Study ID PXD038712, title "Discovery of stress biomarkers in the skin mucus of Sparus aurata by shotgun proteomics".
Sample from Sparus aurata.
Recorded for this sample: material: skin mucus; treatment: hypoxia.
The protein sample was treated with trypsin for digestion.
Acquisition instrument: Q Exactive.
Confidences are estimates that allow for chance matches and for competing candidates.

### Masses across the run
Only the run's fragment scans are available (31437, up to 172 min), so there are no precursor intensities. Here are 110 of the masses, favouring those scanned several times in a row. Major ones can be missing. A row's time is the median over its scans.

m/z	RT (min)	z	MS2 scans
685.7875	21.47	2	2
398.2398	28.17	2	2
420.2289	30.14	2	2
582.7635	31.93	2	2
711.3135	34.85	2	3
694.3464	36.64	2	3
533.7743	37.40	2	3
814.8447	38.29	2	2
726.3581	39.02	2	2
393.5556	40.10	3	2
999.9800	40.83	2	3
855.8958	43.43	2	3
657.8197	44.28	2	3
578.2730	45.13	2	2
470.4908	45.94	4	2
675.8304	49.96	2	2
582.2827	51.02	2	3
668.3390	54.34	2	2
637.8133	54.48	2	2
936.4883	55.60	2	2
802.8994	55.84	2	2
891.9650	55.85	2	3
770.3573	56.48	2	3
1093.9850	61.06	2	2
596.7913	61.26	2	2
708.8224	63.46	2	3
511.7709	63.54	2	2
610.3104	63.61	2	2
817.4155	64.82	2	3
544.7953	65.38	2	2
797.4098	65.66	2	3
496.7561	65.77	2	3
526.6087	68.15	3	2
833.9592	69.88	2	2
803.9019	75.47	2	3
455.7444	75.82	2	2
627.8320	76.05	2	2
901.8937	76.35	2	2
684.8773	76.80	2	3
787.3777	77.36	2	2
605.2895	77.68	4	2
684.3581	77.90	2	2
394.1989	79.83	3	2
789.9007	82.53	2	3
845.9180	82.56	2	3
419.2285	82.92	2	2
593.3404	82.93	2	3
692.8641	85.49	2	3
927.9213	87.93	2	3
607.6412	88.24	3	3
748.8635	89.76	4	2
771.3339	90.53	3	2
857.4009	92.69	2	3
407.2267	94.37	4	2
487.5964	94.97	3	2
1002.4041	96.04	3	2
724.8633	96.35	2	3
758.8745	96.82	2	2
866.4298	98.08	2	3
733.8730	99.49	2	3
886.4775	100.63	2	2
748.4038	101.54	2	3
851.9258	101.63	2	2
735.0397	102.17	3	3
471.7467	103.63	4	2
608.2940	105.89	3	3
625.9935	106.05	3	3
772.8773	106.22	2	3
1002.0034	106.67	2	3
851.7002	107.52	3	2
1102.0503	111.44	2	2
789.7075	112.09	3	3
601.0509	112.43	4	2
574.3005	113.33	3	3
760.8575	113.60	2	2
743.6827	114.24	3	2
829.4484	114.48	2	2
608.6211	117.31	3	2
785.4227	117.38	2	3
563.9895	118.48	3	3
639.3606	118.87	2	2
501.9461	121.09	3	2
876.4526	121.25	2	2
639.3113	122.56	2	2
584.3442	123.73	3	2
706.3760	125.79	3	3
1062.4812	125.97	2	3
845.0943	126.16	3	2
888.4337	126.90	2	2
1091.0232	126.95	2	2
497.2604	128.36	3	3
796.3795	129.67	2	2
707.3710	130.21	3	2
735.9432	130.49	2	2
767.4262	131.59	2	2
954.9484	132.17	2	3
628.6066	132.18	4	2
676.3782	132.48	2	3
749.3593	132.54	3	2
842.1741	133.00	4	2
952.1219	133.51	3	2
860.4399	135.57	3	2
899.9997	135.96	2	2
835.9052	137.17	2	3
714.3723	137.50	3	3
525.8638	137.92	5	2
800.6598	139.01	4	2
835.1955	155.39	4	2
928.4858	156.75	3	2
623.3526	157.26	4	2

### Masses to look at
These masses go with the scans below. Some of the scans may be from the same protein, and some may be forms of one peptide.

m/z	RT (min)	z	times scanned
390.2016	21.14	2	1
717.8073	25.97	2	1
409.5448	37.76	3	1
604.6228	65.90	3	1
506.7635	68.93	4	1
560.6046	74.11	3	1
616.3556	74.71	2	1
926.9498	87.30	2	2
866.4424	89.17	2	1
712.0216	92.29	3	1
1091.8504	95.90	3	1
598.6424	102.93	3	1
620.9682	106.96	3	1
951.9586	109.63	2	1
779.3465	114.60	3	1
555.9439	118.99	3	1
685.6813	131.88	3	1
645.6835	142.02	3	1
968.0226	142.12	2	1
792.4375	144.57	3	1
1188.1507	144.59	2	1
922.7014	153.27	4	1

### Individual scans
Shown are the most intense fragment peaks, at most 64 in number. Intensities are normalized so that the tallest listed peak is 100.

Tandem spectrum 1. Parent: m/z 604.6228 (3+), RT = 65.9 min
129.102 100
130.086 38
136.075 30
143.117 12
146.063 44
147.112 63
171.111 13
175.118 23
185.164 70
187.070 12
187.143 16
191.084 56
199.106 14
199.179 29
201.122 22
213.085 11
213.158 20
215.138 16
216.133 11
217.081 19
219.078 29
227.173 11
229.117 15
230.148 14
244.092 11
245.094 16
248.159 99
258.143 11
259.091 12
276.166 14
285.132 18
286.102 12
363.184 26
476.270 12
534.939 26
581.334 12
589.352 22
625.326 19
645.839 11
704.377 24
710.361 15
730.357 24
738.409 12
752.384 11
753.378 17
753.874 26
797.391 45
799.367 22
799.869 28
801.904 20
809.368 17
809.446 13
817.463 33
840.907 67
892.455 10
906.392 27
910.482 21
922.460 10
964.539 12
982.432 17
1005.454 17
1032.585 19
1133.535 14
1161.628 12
Marked peaks: {"y1-H2O": 129.102, "y2": 248.159, "y15^2": 840.907, "y1": 147.112, "a2": 191.084, "y14^2": 797.391, "y1-NH3": 130.086, "y7": 817.463, "b2": 219.078, "y3": 363.184, "y13^2": 753.874, "y6": 704.377, "y5": 589.352, "y9": 1032.585, "y12^2": 710.361, "y2-H2O": 230.148, "y4": 476.270, "y10": 1161.628, "y11^2": 645.839}
First choice: MSSSEEESKIDLLDTK
Estimated probability: 0.99

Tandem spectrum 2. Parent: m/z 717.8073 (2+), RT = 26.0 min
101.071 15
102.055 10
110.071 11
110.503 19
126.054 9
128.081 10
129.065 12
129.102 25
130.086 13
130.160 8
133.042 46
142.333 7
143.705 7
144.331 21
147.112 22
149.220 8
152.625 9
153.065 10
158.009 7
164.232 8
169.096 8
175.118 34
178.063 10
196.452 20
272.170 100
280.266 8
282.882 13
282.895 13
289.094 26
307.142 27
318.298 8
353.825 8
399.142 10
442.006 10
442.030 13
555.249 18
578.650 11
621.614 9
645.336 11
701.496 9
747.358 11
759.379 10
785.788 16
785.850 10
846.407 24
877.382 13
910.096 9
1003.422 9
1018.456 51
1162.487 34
Marked peaks: {"y10": 1018.456, "imm. C(cam)": 133.042, "y2": 307.142, "b3": 289.094, "y1-H2O": 129.102, "y8": 846.407, "y1": 147.112, "a2": 101.071, "y1-NH3": 130.086, "b2": 129.065, "y5": 645.336, "y7": 759.379, "b4-H2O": 399.142}
First choice: GAC(cam)QGDSGGPLQC(cam)K
Estimated probability: 0.99

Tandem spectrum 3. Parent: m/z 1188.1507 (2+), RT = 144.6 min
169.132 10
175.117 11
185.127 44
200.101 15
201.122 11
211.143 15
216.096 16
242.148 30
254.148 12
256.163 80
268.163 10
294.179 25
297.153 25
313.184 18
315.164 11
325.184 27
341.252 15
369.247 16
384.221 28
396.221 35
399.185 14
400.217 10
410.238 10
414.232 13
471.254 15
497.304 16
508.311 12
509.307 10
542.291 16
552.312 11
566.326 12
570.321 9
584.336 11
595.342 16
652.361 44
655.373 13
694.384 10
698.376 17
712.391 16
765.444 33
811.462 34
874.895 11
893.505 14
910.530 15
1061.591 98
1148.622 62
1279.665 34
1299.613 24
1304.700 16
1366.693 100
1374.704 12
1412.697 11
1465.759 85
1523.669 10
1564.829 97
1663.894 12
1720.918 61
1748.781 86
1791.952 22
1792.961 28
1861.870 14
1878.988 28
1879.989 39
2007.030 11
Marked peaks: {"y13": 1366.693, "y10": 1061.591, "y15": 1564.829, "y14": 1465.759, "b3": 256.163, "y11": 1148.622, "y17": 1720.918, "b2": 185.127, "y6": 652.361, "y19 13C": 1879.989, "b9": 811.462, "y12": 1279.665, "y7": 765.444, "internal LQ": 242.148, "y19": 1878.988, "internal AALQ": 384.221, "y18 13C": 1792.961, "internal PAQ": 297.153, "y2": 294.179, "y18": 1791.952, "internal ALQ": 313.184, "internal QS": 216.096, "b5": 497.304, "y5": 595.342, "b8": 712.391, "b4": 369.247, "internal AQ": 200.101, "b10": 910.530, "a4": 341.252, "y8": 893.505, "b7": 655.373, "y16": 1663.894, "b6-H2O": 566.326, "y4": 508.311, "internal SAGV": 315.164, "b6": 584.336, "y20": 2007.030, "internal PAQL": 410.238, "b8-H2O": 694.384, "internal ALQS": 400.217}
First choice: IAALQSAGVVVSMSPAQLGSTIFK
Estimated probability: 0.99

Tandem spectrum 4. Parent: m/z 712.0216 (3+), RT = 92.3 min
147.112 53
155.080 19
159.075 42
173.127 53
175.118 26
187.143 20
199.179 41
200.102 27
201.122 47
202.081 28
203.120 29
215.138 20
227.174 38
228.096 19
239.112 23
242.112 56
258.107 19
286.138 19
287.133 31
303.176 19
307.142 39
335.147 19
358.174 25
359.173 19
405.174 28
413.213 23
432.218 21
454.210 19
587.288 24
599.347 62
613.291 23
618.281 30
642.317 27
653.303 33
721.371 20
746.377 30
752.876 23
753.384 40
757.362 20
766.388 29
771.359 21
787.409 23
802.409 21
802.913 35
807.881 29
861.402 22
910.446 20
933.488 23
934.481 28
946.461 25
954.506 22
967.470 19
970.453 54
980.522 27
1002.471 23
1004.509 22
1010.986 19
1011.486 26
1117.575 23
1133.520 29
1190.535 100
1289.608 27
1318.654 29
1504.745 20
Marked peaks: {"y1": 147.112, "a2": 173.127, "b2": 201.122, "y13^2 13C": 753.384, "y2": 307.142, "y14^2 13C": 802.913, "y5": 653.303, "y11": 1318.654, "y6": 766.388, "y8": 980.522, "y18^2 13C": 1011.486, "y18-NH3^2": 1002.471, "y13^2": 752.876, "y9": 1117.575, "y14^2": 802.409, "y13": 1504.745, "y16^2": 910.446, "y18^2": 1010.986, "y17^2": 967.470, "y3": 454.210}
First choice: ISNSEVSVSNHTILAQFC(cam)K
Estimated probability: 0.99
Likely co-fragmented peptide: SAQAIEDMVGYAQETQHEK, charge 3, m/z 712.32; its peaks: b2 159.075, b3 287.133, y3 413.213, y5 642.317, y6 771.359, y8 970.453, y9 1133.520, y10 1190.535, y11 1289.608

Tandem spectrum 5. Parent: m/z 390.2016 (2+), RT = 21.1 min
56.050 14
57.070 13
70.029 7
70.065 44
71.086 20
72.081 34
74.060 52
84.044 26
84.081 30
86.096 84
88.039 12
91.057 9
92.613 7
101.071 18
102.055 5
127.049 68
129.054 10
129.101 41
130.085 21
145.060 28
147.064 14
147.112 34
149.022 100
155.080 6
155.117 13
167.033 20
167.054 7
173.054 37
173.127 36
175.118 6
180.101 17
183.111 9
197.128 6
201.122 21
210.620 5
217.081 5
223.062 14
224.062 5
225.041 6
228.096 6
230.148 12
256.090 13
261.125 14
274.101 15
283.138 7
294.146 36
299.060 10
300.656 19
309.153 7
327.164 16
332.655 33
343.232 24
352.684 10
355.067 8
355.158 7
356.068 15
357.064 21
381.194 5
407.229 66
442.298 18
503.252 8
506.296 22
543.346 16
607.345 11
Marked peaks: {"imm. L/I": 86.096, "y3": 407.229, "imm. T": 74.060, "y1-H2O": 129.101, "b2": 173.054, "y2": 294.146, "imm. V": 72.081, "y1": 147.112, "imm. K-NH3": 84.081, "a2": 145.060, "y3-CH4SO": 343.232, "y4": 506.296, "y1-NH3": 130.085, "y4-CH4SO": 442.298, "y5-CH4SO": 543.346, "b3": 274.101, "b3-H2O": 256.090, "imm. D": 88.039, "y2-CH4SO": 230.148, "y5": 607.345, "y6-H2O^2": 352.684, "b4-H2O": 355.158, "p-H2O^2": 381.194}
First choice: GDTVLM(ox)K
Estimated probability: 0.99

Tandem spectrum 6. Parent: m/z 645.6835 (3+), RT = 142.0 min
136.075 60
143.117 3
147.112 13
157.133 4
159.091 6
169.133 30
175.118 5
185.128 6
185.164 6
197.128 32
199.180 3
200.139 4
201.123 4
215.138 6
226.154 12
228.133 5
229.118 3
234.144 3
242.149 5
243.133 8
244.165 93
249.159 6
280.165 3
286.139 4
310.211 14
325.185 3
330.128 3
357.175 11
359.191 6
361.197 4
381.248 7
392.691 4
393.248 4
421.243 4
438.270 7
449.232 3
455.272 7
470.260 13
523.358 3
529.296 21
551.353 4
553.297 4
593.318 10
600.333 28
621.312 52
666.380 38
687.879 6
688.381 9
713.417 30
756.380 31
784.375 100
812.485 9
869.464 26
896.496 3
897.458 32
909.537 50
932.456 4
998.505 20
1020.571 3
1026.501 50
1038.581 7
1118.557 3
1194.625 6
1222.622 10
Marked peaks: {"b6": 784.375, "y2": 244.165, "imm. Y": 136.075, "b5": 621.312, "b8": 1026.501, "y9": 909.537, "internal PV": 197.128, "b7": 897.458, "a6": 756.380, "internal PV-CO": 169.133, "y7": 713.417, "y6": 600.333, "a7": 869.464, "y5": 529.296, "a8": 998.505, "internal PVI": 310.211, "y1": 147.112, "y2-H2O": 226.154, "internal AGLD": 357.175, "a5": 593.318, "b10": 1222.622, "y8": 812.485, "internal IE": 243.133, "y10": 1038.581, "internal PVIA": 381.248, "y9^2": 455.272, "internal PVIAG": 438.270, "internal IE-CO": 215.138, "y3": 359.191, "internal IA": 185.128, "a10": 1194.625, "internal IAG": 242.149, "b6^2": 392.691, "internal GLD": 286.139, "internal IA-CO": 157.133, "b3": 361.197, "internal LD-CO": 201.123, "internal PVIAGL": 551.353, "internal LD": 229.118, "b7^2": 449.232, "y10-H2O": 1020.571}
First choice: RFGPYYIEPVIAGLDPK
Estimated probability: 0.99

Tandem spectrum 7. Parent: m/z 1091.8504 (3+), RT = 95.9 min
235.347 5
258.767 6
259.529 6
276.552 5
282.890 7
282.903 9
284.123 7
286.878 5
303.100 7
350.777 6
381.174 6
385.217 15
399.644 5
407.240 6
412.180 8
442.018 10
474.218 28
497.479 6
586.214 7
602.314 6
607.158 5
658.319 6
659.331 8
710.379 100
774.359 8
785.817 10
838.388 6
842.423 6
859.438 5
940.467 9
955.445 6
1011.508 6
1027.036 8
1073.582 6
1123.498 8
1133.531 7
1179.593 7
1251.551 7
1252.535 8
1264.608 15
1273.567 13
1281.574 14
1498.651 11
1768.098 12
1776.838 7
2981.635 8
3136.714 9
Marked peaks: {"b6": 710.379, "y4": 474.218, "b3": 385.217, "b12": 1264.608, "y24-NH3^2": 1273.567, "y13": 1498.651, "internal PGEQ": 412.180, "y10": 1123.498, "y11": 1252.535, "y7": 774.359, "y6": 659.331, "internal PEG": 284.123, "b16^2": 838.388, "y5": 602.314, "internal PGEQVF": 658.319, "internal PPEG": 381.174}
First choice: RVEPLDPPEGSSPGEQVFVEGYEN(deam)GKPDDK picked at isotope +1
Estimated probability: 0.85

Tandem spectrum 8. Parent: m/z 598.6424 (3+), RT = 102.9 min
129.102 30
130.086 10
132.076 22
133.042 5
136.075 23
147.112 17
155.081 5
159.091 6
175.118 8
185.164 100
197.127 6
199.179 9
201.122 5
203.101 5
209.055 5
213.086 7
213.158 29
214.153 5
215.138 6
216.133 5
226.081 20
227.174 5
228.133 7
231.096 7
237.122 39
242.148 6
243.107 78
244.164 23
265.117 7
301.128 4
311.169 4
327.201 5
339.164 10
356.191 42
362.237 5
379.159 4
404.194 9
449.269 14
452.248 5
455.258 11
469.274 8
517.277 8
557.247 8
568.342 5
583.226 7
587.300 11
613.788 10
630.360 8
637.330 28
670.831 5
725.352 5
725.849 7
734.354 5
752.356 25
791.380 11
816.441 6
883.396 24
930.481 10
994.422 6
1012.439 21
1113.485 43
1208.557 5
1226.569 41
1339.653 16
Marked peaks: {"a2": 185.164, "internal NQ": 243.107, "y10": 1113.485, "internal INQ": 356.191, "y11": 1226.569, "y1-H2O": 129.102, "b2": 213.158, "y6": 637.330, "y7": 752.356, "y8": 883.396, "y9": 1012.439, "y1": 147.112, "y12": 1339.653, "y4": 449.269, "y14^2": 791.380, "b4": 455.258, "y1-NH3": 130.086, "y11^2": 613.788, "internal IL-CO": 199.179, "internal INQI": 469.274, "y10^2": 557.247, "internal IN": 228.133, "internal TE": 231.096, "internal TE-H2O": 213.086, "y13-NH3^2": 725.849, "internal LT-H2O": 197.127, "y9-H2O": 994.422, "internal LT": 215.138, "internal QI": 242.148, "b5": 568.342, "y4-H2O^2": 216.133, "y11-H2O": 1208.557, "y13-H2O^2": 725.352, "y3": 362.237, "internal QI-CO": 214.153, "internal TE-CO": 203.101, "y13^2": 734.354, "internal IL": 227.174, "b3": 327.201}
First choice: VINQILTEMDGMSSKK
Estimated probability: 0.99

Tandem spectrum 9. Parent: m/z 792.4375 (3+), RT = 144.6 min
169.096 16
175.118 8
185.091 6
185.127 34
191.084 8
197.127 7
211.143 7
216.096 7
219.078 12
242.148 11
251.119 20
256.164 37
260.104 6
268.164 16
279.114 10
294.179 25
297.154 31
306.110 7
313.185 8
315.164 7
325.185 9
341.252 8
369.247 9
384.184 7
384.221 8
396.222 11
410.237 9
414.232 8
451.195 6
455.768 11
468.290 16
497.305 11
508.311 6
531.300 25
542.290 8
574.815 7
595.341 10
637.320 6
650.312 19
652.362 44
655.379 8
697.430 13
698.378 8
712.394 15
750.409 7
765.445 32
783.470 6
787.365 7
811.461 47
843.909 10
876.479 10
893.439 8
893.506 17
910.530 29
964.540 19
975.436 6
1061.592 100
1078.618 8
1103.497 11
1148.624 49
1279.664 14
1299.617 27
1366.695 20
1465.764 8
The same neutral mass as scan 3, in a different charge state and at about the same time. Recurring here: scan 3's y6, y7, y8, y10, y11, y12, y13 and y14.
Marked peaks: {"y10": 1061.592, "y11": 1148.624, "b9": 811.461, "y6": 652.362, "b3": 256.164, "b2": 185.127, "y7": 765.445, "internal PAQ": 297.154, "b10": 910.530, "y2": 294.179, "y10^2": 531.300, "y13": 1366.695, "y9": 964.540, "y8": 893.506, "internal PA": 169.096, "b8": 712.394, "y12": 1279.664, "internal SM": 219.078, "b5": 497.305, "internal LQ": 242.148, "y8-NH3": 876.479, "y5": 595.341, "internal PAQL": 410.237, "b4": 369.247, "y14": 1465.764, "internal AALQ": 384.221, "internal SM-CO": 191.084, "b12-H2O": 1078.618, "b7": 655.379, "a4": 341.252, "internal ALQ": 313.185, "internal SPAQ": 384.184, "internal SAGV": 315.164, "internal SMS": 306.110, "y11^2": 574.815, "internal QS": 216.096, "internal SP": 185.091, "a9": 783.470, "y4": 508.311}
First choice: IAALQSAGVVVSMSPAQLGSTIFK
Estimated probability: 0.99

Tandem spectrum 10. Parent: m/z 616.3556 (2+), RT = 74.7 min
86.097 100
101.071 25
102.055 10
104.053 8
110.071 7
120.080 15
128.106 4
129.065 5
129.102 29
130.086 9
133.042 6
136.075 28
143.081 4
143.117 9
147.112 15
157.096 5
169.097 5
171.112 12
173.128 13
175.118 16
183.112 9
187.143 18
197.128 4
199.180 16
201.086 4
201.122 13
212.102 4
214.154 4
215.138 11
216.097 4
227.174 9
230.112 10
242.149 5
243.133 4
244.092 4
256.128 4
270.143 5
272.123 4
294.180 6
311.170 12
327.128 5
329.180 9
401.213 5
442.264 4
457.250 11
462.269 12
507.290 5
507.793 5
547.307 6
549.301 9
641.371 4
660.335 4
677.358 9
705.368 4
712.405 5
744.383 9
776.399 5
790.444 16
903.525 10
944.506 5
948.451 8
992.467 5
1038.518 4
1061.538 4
Marked peaks: {"imm. L/I": 86.097, "y1-H2O": 129.102, "imm. Q": 101.071, "internal IL-CO": 199.180, "y7": 790.444, "y1": 147.112, "imm. F": 120.080, "b2": 201.122, "a2": 173.128, "y4": 462.269, "b3-H2O": 311.170, "y8": 903.525, "internal TQ": 230.112, "y6": 677.358, "y5": 549.301, "b3": 329.180, "y1-NH3": 130.086, "b2-H2O": 183.112, "internal IL": 227.174, "y2": 294.180, "internal PA": 169.097, "internal QI": 242.149, "y9-H2O^2 13C": 507.793, "y9-H2O^2": 507.290, "internal SPA": 256.128, "internal TQ-H2O": 212.102, "y6-NH3": 660.335, "internal QI-CO": 214.154, "b4": 442.264, "internal QS": 216.097}
First choice: VTQILQSPAFK
Estimated probability: 0.99

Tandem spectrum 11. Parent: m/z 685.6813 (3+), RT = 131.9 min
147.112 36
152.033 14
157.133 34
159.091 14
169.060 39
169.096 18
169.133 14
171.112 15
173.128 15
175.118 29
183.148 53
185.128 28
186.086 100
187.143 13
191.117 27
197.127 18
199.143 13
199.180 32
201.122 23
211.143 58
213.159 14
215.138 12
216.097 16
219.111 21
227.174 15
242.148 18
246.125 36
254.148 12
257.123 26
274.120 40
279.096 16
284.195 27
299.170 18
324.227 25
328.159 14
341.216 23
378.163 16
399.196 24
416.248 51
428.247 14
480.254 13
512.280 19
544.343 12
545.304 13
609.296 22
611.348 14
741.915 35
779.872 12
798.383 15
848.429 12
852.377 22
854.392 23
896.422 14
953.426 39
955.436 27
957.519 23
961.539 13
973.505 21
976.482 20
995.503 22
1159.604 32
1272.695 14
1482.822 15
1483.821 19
Marked peaks: {"y8": 953.426, "y1": 175.118, "b3": 257.123, "b5": 399.196, "y5": 609.296, "y7": 852.377, "b6": 512.280, "b7": 611.348, "b4": 328.159, "y4": 480.254}
First choice: GAQAAIVVYDITNEESFAR picked at isotope +1
Estimated probability: 0.90
Likely co-fragmented peptide: GQIC(cam)LPIISVENWKPATK, charge 3, m/z 685.38; its peaks: y1 147.112, b2 186.086, b3 299.170, y4 416.248, y5 544.343, y8 973.505, y10 1159.604, y11 1272.695, y13 1482.822

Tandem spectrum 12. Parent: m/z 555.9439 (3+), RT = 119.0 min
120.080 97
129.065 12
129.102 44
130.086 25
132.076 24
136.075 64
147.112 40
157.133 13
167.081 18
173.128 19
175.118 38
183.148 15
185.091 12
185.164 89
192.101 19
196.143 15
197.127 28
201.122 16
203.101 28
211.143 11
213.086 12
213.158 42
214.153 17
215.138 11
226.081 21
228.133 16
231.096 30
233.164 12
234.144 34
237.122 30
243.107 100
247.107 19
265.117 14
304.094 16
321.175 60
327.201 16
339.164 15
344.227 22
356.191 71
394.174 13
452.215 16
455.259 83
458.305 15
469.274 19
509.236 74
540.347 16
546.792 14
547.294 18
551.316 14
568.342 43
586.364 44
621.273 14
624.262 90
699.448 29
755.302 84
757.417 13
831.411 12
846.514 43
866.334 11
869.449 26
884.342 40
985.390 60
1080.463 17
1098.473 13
Compared with scan 8, the neutral mass is about 128.10 Da lighter. Recurring here: scan 8's b2, b3, b4, b5 and y1. Shifted by that mass: scan 8's y3 to 234.144 (y2 here), y4 to 321.175 (y3 here), y6 to 509.236 (y5 here), y7 to 624.262 (y6 here), y8 to 755.302 (y7 here).
Marked peaks: {"internal NQ": 243.107, "y6": 624.262, "a2": 185.164, "y7": 755.302, "b4": 455.259, "y5": 509.236, "internal INQ": 356.191, "y9": 985.390, "y3": 321.175, "y1-H2O": 129.102, "b5": 568.342, "b2": 213.158, "y1": 147.112, "y8": 884.342, "y2": 234.144, "internal TE": 231.096, "internal LT-H2O": 197.127, "internal TE-CO": 203.101, "y1-NH3": 130.086, "internal INQI": 469.274, "y10-H2O": 1080.463, "internal IN": 228.133, "y4": 452.215, "a5": 540.347, "b3": 327.201, "internal MDG": 304.094, "b5-NH3": 551.316, "y10": 1098.473, "internal TE-H2O": 213.086, "y8-H2O": 866.334, "internal LT": 215.138}
First choice: VINQILTEMDGMSSK
Estimated probability: 0.99

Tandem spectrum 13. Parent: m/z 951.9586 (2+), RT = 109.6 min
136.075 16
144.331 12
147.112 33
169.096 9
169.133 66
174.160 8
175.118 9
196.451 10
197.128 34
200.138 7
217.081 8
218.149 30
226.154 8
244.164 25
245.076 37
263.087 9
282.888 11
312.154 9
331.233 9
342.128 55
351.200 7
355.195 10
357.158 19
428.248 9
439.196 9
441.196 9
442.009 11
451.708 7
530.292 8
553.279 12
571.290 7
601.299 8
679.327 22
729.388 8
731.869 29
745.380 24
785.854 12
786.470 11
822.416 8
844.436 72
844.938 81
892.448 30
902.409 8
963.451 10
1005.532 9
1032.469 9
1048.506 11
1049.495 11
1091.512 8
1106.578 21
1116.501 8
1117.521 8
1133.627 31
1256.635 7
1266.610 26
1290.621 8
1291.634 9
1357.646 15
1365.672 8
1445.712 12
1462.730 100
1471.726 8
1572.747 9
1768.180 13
Marked peaks: {"y13": 1462.730, "b3": 342.128, "b2": 245.076, "y1": 147.112, "y8": 892.448, "y13^2": 731.869, "y11": 1266.610, "y2": 244.164, "y7": 745.380, "y10": 1106.578, "internal PVC(cam)": 357.158, "internal PVPVC(cam)": 553.279, "y13-NH3": 1445.712, "y3-NH3": 355.195, "y9": 1005.532, "b4": 441.196, "a2": 217.081, "y2-H2O": 226.154, "y5": 530.292, "y12": 1365.672, "internal PVC(cam)TI": 571.290}
First choice: DEPVPVC(cam)TIFSQGTQPK
Estimated probability: 0.90

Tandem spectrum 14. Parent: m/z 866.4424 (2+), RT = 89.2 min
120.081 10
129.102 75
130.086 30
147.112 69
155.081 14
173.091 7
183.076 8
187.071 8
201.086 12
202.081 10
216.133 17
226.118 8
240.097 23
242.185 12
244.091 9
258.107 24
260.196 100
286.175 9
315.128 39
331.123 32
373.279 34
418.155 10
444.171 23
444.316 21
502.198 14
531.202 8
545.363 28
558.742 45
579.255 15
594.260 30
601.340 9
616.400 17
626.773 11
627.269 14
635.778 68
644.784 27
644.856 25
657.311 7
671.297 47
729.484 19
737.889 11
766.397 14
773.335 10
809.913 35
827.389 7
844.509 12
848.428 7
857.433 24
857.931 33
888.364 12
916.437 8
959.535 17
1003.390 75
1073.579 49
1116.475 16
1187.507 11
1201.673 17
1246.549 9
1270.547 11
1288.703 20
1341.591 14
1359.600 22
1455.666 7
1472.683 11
Marked peaks: {"y2": 260.196, "b10": 1003.390, "y1-H2O": 129.102, "y1": 147.112, "b13-H2O^2": 635.778, "y10": 1073.579, "b14-H2O^2": 671.297, "b11^2": 558.742, "b4": 315.128, "y16^2": 809.913, "y3": 373.279, "p-NH3^2": 857.931, "internal SGGE": 331.123, "y1-NH3": 130.086, "b12^2": 594.260, "y5": 545.363, "b13^2": 644.784, "y12^2": 644.856, "b3": 258.107, "p-H2O^2": 857.433, "b3-H2O": 240.097, "b5": 444.171, "b14": 1359.600, "y4": 444.316, "y12": 1288.703, "y7": 729.484, "y11": 1201.673, "y9": 959.535, "internal SK": 216.133, "y6": 616.400, "b11": 1116.475, "y15^2": 766.397, "b14-H2O": 1341.591, "b10^2": 502.198, "y2-H2O": 242.185, "b9": 888.364, "y8": 844.509, "b2": 201.086, "b13-H2O": 1270.547, "y14^2": 737.889, "b12": 1187.507, "b15": 1472.683, "b8": 773.335, "internal SGG": 202.081, "internal LAT": 286.175, "y11^2": 601.340, "internal GGE": 244.091, "internal GE": 187.071, "b6": 531.202, "b2-H2O": 183.076, "b15-NH3": 1455.666, "a2": 173.091}
First choice: (ac)-ASGGESKNDDLATAILK
Estimated probability: 0.99

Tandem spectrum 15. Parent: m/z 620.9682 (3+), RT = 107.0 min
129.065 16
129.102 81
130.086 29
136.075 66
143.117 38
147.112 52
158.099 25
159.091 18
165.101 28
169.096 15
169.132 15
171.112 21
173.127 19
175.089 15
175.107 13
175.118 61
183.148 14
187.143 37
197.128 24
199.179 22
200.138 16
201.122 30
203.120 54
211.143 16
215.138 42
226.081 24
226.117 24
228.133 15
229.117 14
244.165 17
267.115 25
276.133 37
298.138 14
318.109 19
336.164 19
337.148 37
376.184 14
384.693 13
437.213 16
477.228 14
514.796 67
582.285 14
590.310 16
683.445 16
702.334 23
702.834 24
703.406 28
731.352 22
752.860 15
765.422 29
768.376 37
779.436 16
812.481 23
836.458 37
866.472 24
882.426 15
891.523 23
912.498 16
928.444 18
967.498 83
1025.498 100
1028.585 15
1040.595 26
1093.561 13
Marked peaks: {"y9": 1025.498, "imm. Y": 136.075, "y1": 175.118, "b2-H2O": 226.081, "y13^2": 731.352, "y8": 928.444}
First choice: ENGVDAIHPGYGFLSER
Estimated probability: 0.90

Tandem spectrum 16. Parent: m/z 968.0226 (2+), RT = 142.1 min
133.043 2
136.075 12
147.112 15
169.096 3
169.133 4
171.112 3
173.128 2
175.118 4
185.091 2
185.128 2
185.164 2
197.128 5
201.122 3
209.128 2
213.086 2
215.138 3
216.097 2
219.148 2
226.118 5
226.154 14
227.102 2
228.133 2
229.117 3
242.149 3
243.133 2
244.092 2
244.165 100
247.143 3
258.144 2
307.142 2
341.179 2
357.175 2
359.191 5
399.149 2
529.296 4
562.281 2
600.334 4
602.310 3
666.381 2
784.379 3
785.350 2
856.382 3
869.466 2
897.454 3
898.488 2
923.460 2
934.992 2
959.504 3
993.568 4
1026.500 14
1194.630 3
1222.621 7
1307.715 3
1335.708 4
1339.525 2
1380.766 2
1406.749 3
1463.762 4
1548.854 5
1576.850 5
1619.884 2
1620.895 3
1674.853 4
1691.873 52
Same neutral mass as scan 6, in a different charge state and at about the same time. Recurring here: that scan's b7, b8, b10, y1, y2, y3, y5 and y6.
Marked peaks: {"y2": 244.165, "b15": 1691.873, "y1": 147.112, "b8": 1026.500, "y2-H2O": 226.154, "imm. Y": 136.075, "b10": 1222.621, "b14": 1576.850, "a14": 1548.854, "y3": 359.191, "internal PV": 197.128, "b11": 1335.708, "y6": 600.334, "internal PV-CO": 169.133, "y5": 529.296, "b13": 1463.762, "b15-NH3": 1674.853, "internal LD-CO": 201.122, "b12": 1406.749, "p-NH3^2": 959.504, "a10": 1194.630, "a11": 1307.715, "internal IE-CO": 215.138, "b6": 784.379, "internal IAG": 242.149, "internal LD": 229.117, "internal GL": 171.112, "b7": 897.454, "internal AGLD": 357.175, "internal DP-CO": 185.091, "internal IE": 243.133, "a7": 869.466, "y3-H2O": 341.179, "b9^2": 562.281, "internal DP": 213.086, "internal EP": 227.102, "internal IA": 185.128}
First choice: RFGPYYIEPVIAGLDPK
Estimated probability: 0.99

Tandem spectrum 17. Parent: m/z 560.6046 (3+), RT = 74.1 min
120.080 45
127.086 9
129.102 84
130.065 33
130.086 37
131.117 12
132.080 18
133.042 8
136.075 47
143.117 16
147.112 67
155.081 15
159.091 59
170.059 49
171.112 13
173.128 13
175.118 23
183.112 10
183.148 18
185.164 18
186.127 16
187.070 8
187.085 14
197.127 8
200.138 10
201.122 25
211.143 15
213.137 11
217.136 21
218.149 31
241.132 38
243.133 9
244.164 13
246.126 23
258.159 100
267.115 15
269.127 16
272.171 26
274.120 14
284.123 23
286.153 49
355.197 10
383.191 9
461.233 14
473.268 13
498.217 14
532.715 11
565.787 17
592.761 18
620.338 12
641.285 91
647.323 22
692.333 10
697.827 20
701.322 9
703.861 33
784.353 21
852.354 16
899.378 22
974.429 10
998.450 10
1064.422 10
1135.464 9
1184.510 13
Marked peaks: {"a2": 258.159, "y12^2": 641.285, "y1-H2O": 129.102, "y1": 147.112, "imm. W": 159.091, "b2": 286.153, "y1-NH3": 130.086, "y2": 218.149, "y2-NH3": 201.122, "internal PGE": 284.123, "y8": 899.378, "y7": 784.353, "y13^2": 697.827, "y11^2": 592.761, "internal PGEVD": 498.217, "y4": 461.233, "y11": 1184.510, "y2-H2O": 200.138, "y9": 998.450, "internal PGEV": 383.191}
First choice: WVLPGEVDHADNEAK
Estimated probability: 0.99

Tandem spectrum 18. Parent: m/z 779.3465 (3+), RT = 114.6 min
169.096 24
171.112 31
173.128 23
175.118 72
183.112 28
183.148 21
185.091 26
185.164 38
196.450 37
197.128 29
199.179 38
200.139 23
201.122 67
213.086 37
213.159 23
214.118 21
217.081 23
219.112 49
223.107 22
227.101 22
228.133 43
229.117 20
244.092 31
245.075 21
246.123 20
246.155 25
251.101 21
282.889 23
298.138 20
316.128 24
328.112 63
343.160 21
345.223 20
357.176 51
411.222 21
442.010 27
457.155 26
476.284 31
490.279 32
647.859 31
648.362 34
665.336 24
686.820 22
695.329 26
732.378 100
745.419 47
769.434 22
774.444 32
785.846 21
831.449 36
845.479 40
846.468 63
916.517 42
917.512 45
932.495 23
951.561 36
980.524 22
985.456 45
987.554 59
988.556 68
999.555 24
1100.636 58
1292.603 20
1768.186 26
Marked peaks: {"y6": 732.378, "y1": 175.118, "y7": 831.449, "y4": 490.279, "y2": 246.155, "y8": 932.495}
First choice: GTWEEDEVPDDETVNQMIAR picked at isotope +2
Estimated probability: 0.90

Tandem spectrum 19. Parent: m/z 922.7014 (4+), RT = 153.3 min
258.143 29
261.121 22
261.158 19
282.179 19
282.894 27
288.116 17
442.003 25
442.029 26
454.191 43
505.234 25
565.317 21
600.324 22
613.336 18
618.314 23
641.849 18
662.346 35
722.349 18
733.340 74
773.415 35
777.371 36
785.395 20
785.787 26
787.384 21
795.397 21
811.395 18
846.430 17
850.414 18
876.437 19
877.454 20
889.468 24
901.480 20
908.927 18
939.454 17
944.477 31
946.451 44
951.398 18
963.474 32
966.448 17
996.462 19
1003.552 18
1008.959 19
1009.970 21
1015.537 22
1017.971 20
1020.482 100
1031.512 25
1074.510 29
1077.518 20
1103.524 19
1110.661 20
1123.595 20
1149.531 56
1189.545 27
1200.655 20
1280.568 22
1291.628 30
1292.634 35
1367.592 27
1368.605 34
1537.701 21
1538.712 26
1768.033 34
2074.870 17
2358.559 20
Marked peaks: none made
First choice: none found

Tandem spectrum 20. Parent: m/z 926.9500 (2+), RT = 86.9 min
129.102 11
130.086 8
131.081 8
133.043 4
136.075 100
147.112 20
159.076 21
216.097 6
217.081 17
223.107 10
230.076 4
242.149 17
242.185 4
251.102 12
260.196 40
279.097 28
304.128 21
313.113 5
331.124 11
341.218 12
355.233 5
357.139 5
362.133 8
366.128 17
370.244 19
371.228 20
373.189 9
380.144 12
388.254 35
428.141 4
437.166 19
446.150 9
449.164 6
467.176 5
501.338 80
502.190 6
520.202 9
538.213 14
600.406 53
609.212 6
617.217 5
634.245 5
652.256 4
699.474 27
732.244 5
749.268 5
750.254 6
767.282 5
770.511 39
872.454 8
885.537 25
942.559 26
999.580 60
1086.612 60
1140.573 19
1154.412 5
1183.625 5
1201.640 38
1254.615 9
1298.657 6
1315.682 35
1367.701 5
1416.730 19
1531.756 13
Marked peaks: none made
First choice: none found

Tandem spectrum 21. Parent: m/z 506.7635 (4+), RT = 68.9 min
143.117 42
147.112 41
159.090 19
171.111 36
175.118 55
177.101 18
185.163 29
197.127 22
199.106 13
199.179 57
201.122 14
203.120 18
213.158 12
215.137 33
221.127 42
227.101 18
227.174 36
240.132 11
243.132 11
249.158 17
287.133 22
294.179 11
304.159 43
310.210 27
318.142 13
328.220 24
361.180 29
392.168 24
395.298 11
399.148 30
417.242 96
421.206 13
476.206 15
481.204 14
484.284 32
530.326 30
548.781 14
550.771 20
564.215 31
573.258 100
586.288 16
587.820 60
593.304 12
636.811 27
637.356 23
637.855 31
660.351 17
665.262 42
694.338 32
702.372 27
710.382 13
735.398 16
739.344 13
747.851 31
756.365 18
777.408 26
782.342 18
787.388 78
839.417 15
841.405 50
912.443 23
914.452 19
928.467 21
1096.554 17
Marked peaks: {"y3": 417.242, "y1": 175.118, "y2": 304.159, "b4": 484.284, "b13^2": 747.851, "internal PEGD": 399.148, "y4": 530.326, "a2": 185.163, "y6": 702.372, "y2-NH3": 287.133, "y8": 928.467, "b9": 1096.554, "b7": 839.417, "b9^2": 548.781, "b13-NH3^2": 739.344, "b6": 710.382, "y10^2": 593.304, "b2": 213.158}
First choice: VLRDPEEKEPEGDILER
Estimated probability: 0.99

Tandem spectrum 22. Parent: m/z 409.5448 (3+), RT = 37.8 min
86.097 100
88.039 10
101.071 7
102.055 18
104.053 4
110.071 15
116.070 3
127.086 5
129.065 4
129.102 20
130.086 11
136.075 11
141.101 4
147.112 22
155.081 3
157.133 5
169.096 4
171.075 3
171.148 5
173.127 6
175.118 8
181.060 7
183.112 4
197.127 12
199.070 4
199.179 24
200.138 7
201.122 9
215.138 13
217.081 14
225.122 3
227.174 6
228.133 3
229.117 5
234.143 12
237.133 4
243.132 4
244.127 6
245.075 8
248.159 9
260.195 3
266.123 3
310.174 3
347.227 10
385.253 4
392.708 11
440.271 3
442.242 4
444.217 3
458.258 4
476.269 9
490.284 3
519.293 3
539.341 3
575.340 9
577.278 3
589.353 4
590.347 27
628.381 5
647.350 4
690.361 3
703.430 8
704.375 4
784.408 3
Marked peaks: {"imm. L/I": 86.097, "y1": 147.112, "y1-H2O": 129.102, "imm. E": 102.055, "imm. H": 110.071, "a2": 217.081, "y7^2": 392.708, "y1-NH3": 130.086, "a1": 88.039, "b2": 245.075, "imm. Q": 101.071, "y6": 647.350, "y8^2": 442.242, "imm. M": 104.053, "y5": 519.293, "y2": 260.195, "y7": 784.408}
First choice: DEVVHQAGMLK
Estimated probability: 0.99

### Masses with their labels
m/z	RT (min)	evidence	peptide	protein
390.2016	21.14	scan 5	GDTVLM(ox)K	VCP
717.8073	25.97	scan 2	GAC(cam)QGDSGGPLQC(cam)K	Zgc:123217 (A0A671YES1)
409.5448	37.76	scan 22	DEVVHQAGMLK	ARPC2
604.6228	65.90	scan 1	MSSSEEESKIDLLDTK	YARS1
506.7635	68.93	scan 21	VLRDPEEKEPEGDILER	CPOX
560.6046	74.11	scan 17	WVLPGEVDHADNEAK	rcn3
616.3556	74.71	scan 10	VTQILQSPAFK	ADD3
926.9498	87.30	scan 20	not assigned	-
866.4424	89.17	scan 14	(ac)-ASGGESKNDDLATAILK	VCP
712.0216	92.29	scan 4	ISNSEVSVSNHTILAQFC(cam)K	GART
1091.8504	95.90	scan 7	RVEPLDPPEGSSPGEQVFVEGYEN(deam)GKPDDK picked at isotope +1	YARS1
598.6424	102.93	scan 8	VINQILTEMDGMSSKK	VCP
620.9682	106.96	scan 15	ENGVDAIHPGYGFLSER	Pyruvate carboxylase (A0A671YZ76)
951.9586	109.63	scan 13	DEPVPVC(cam)TIFSQGTQPK	TRAPPC12
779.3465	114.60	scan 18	GTWEEDEVPDDETVNQMIAR picked at isotope +2	SMARCA4
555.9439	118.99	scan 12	VINQILTEMDGMSSK	VCP
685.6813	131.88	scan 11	GAQAAIVVYDITNEESFAR picked at isotope +1	RAB5A
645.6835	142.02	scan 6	RFGPYYIEPVIAGLDPK	PSMB3
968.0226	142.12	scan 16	RFGPYYIEPVIAGLDPK	PSMB3
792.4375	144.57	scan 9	IAALQSAGVVVSMSPAQLGSTIFK	SUCLG1
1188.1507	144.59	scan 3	IAALQSAGVVVSMSPAQLGSTIFK	SUCLG1
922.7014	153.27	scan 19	not assigned	-

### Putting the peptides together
- Scans 1 and 7: 2 peptides of Tyrosine--tRNA ligase (YARS1, A0A671U9T9). These scans cover residues 223-238 and 456-485 of its 533 residues.
- Scans 5, 8, 12 and 14: 4 peptides of Transitional endoplasmic reticulum ATPase (VCP, A0A671VWG5). These scans cover residues 2-18, 54-60 and 600-615 of its 806 residues.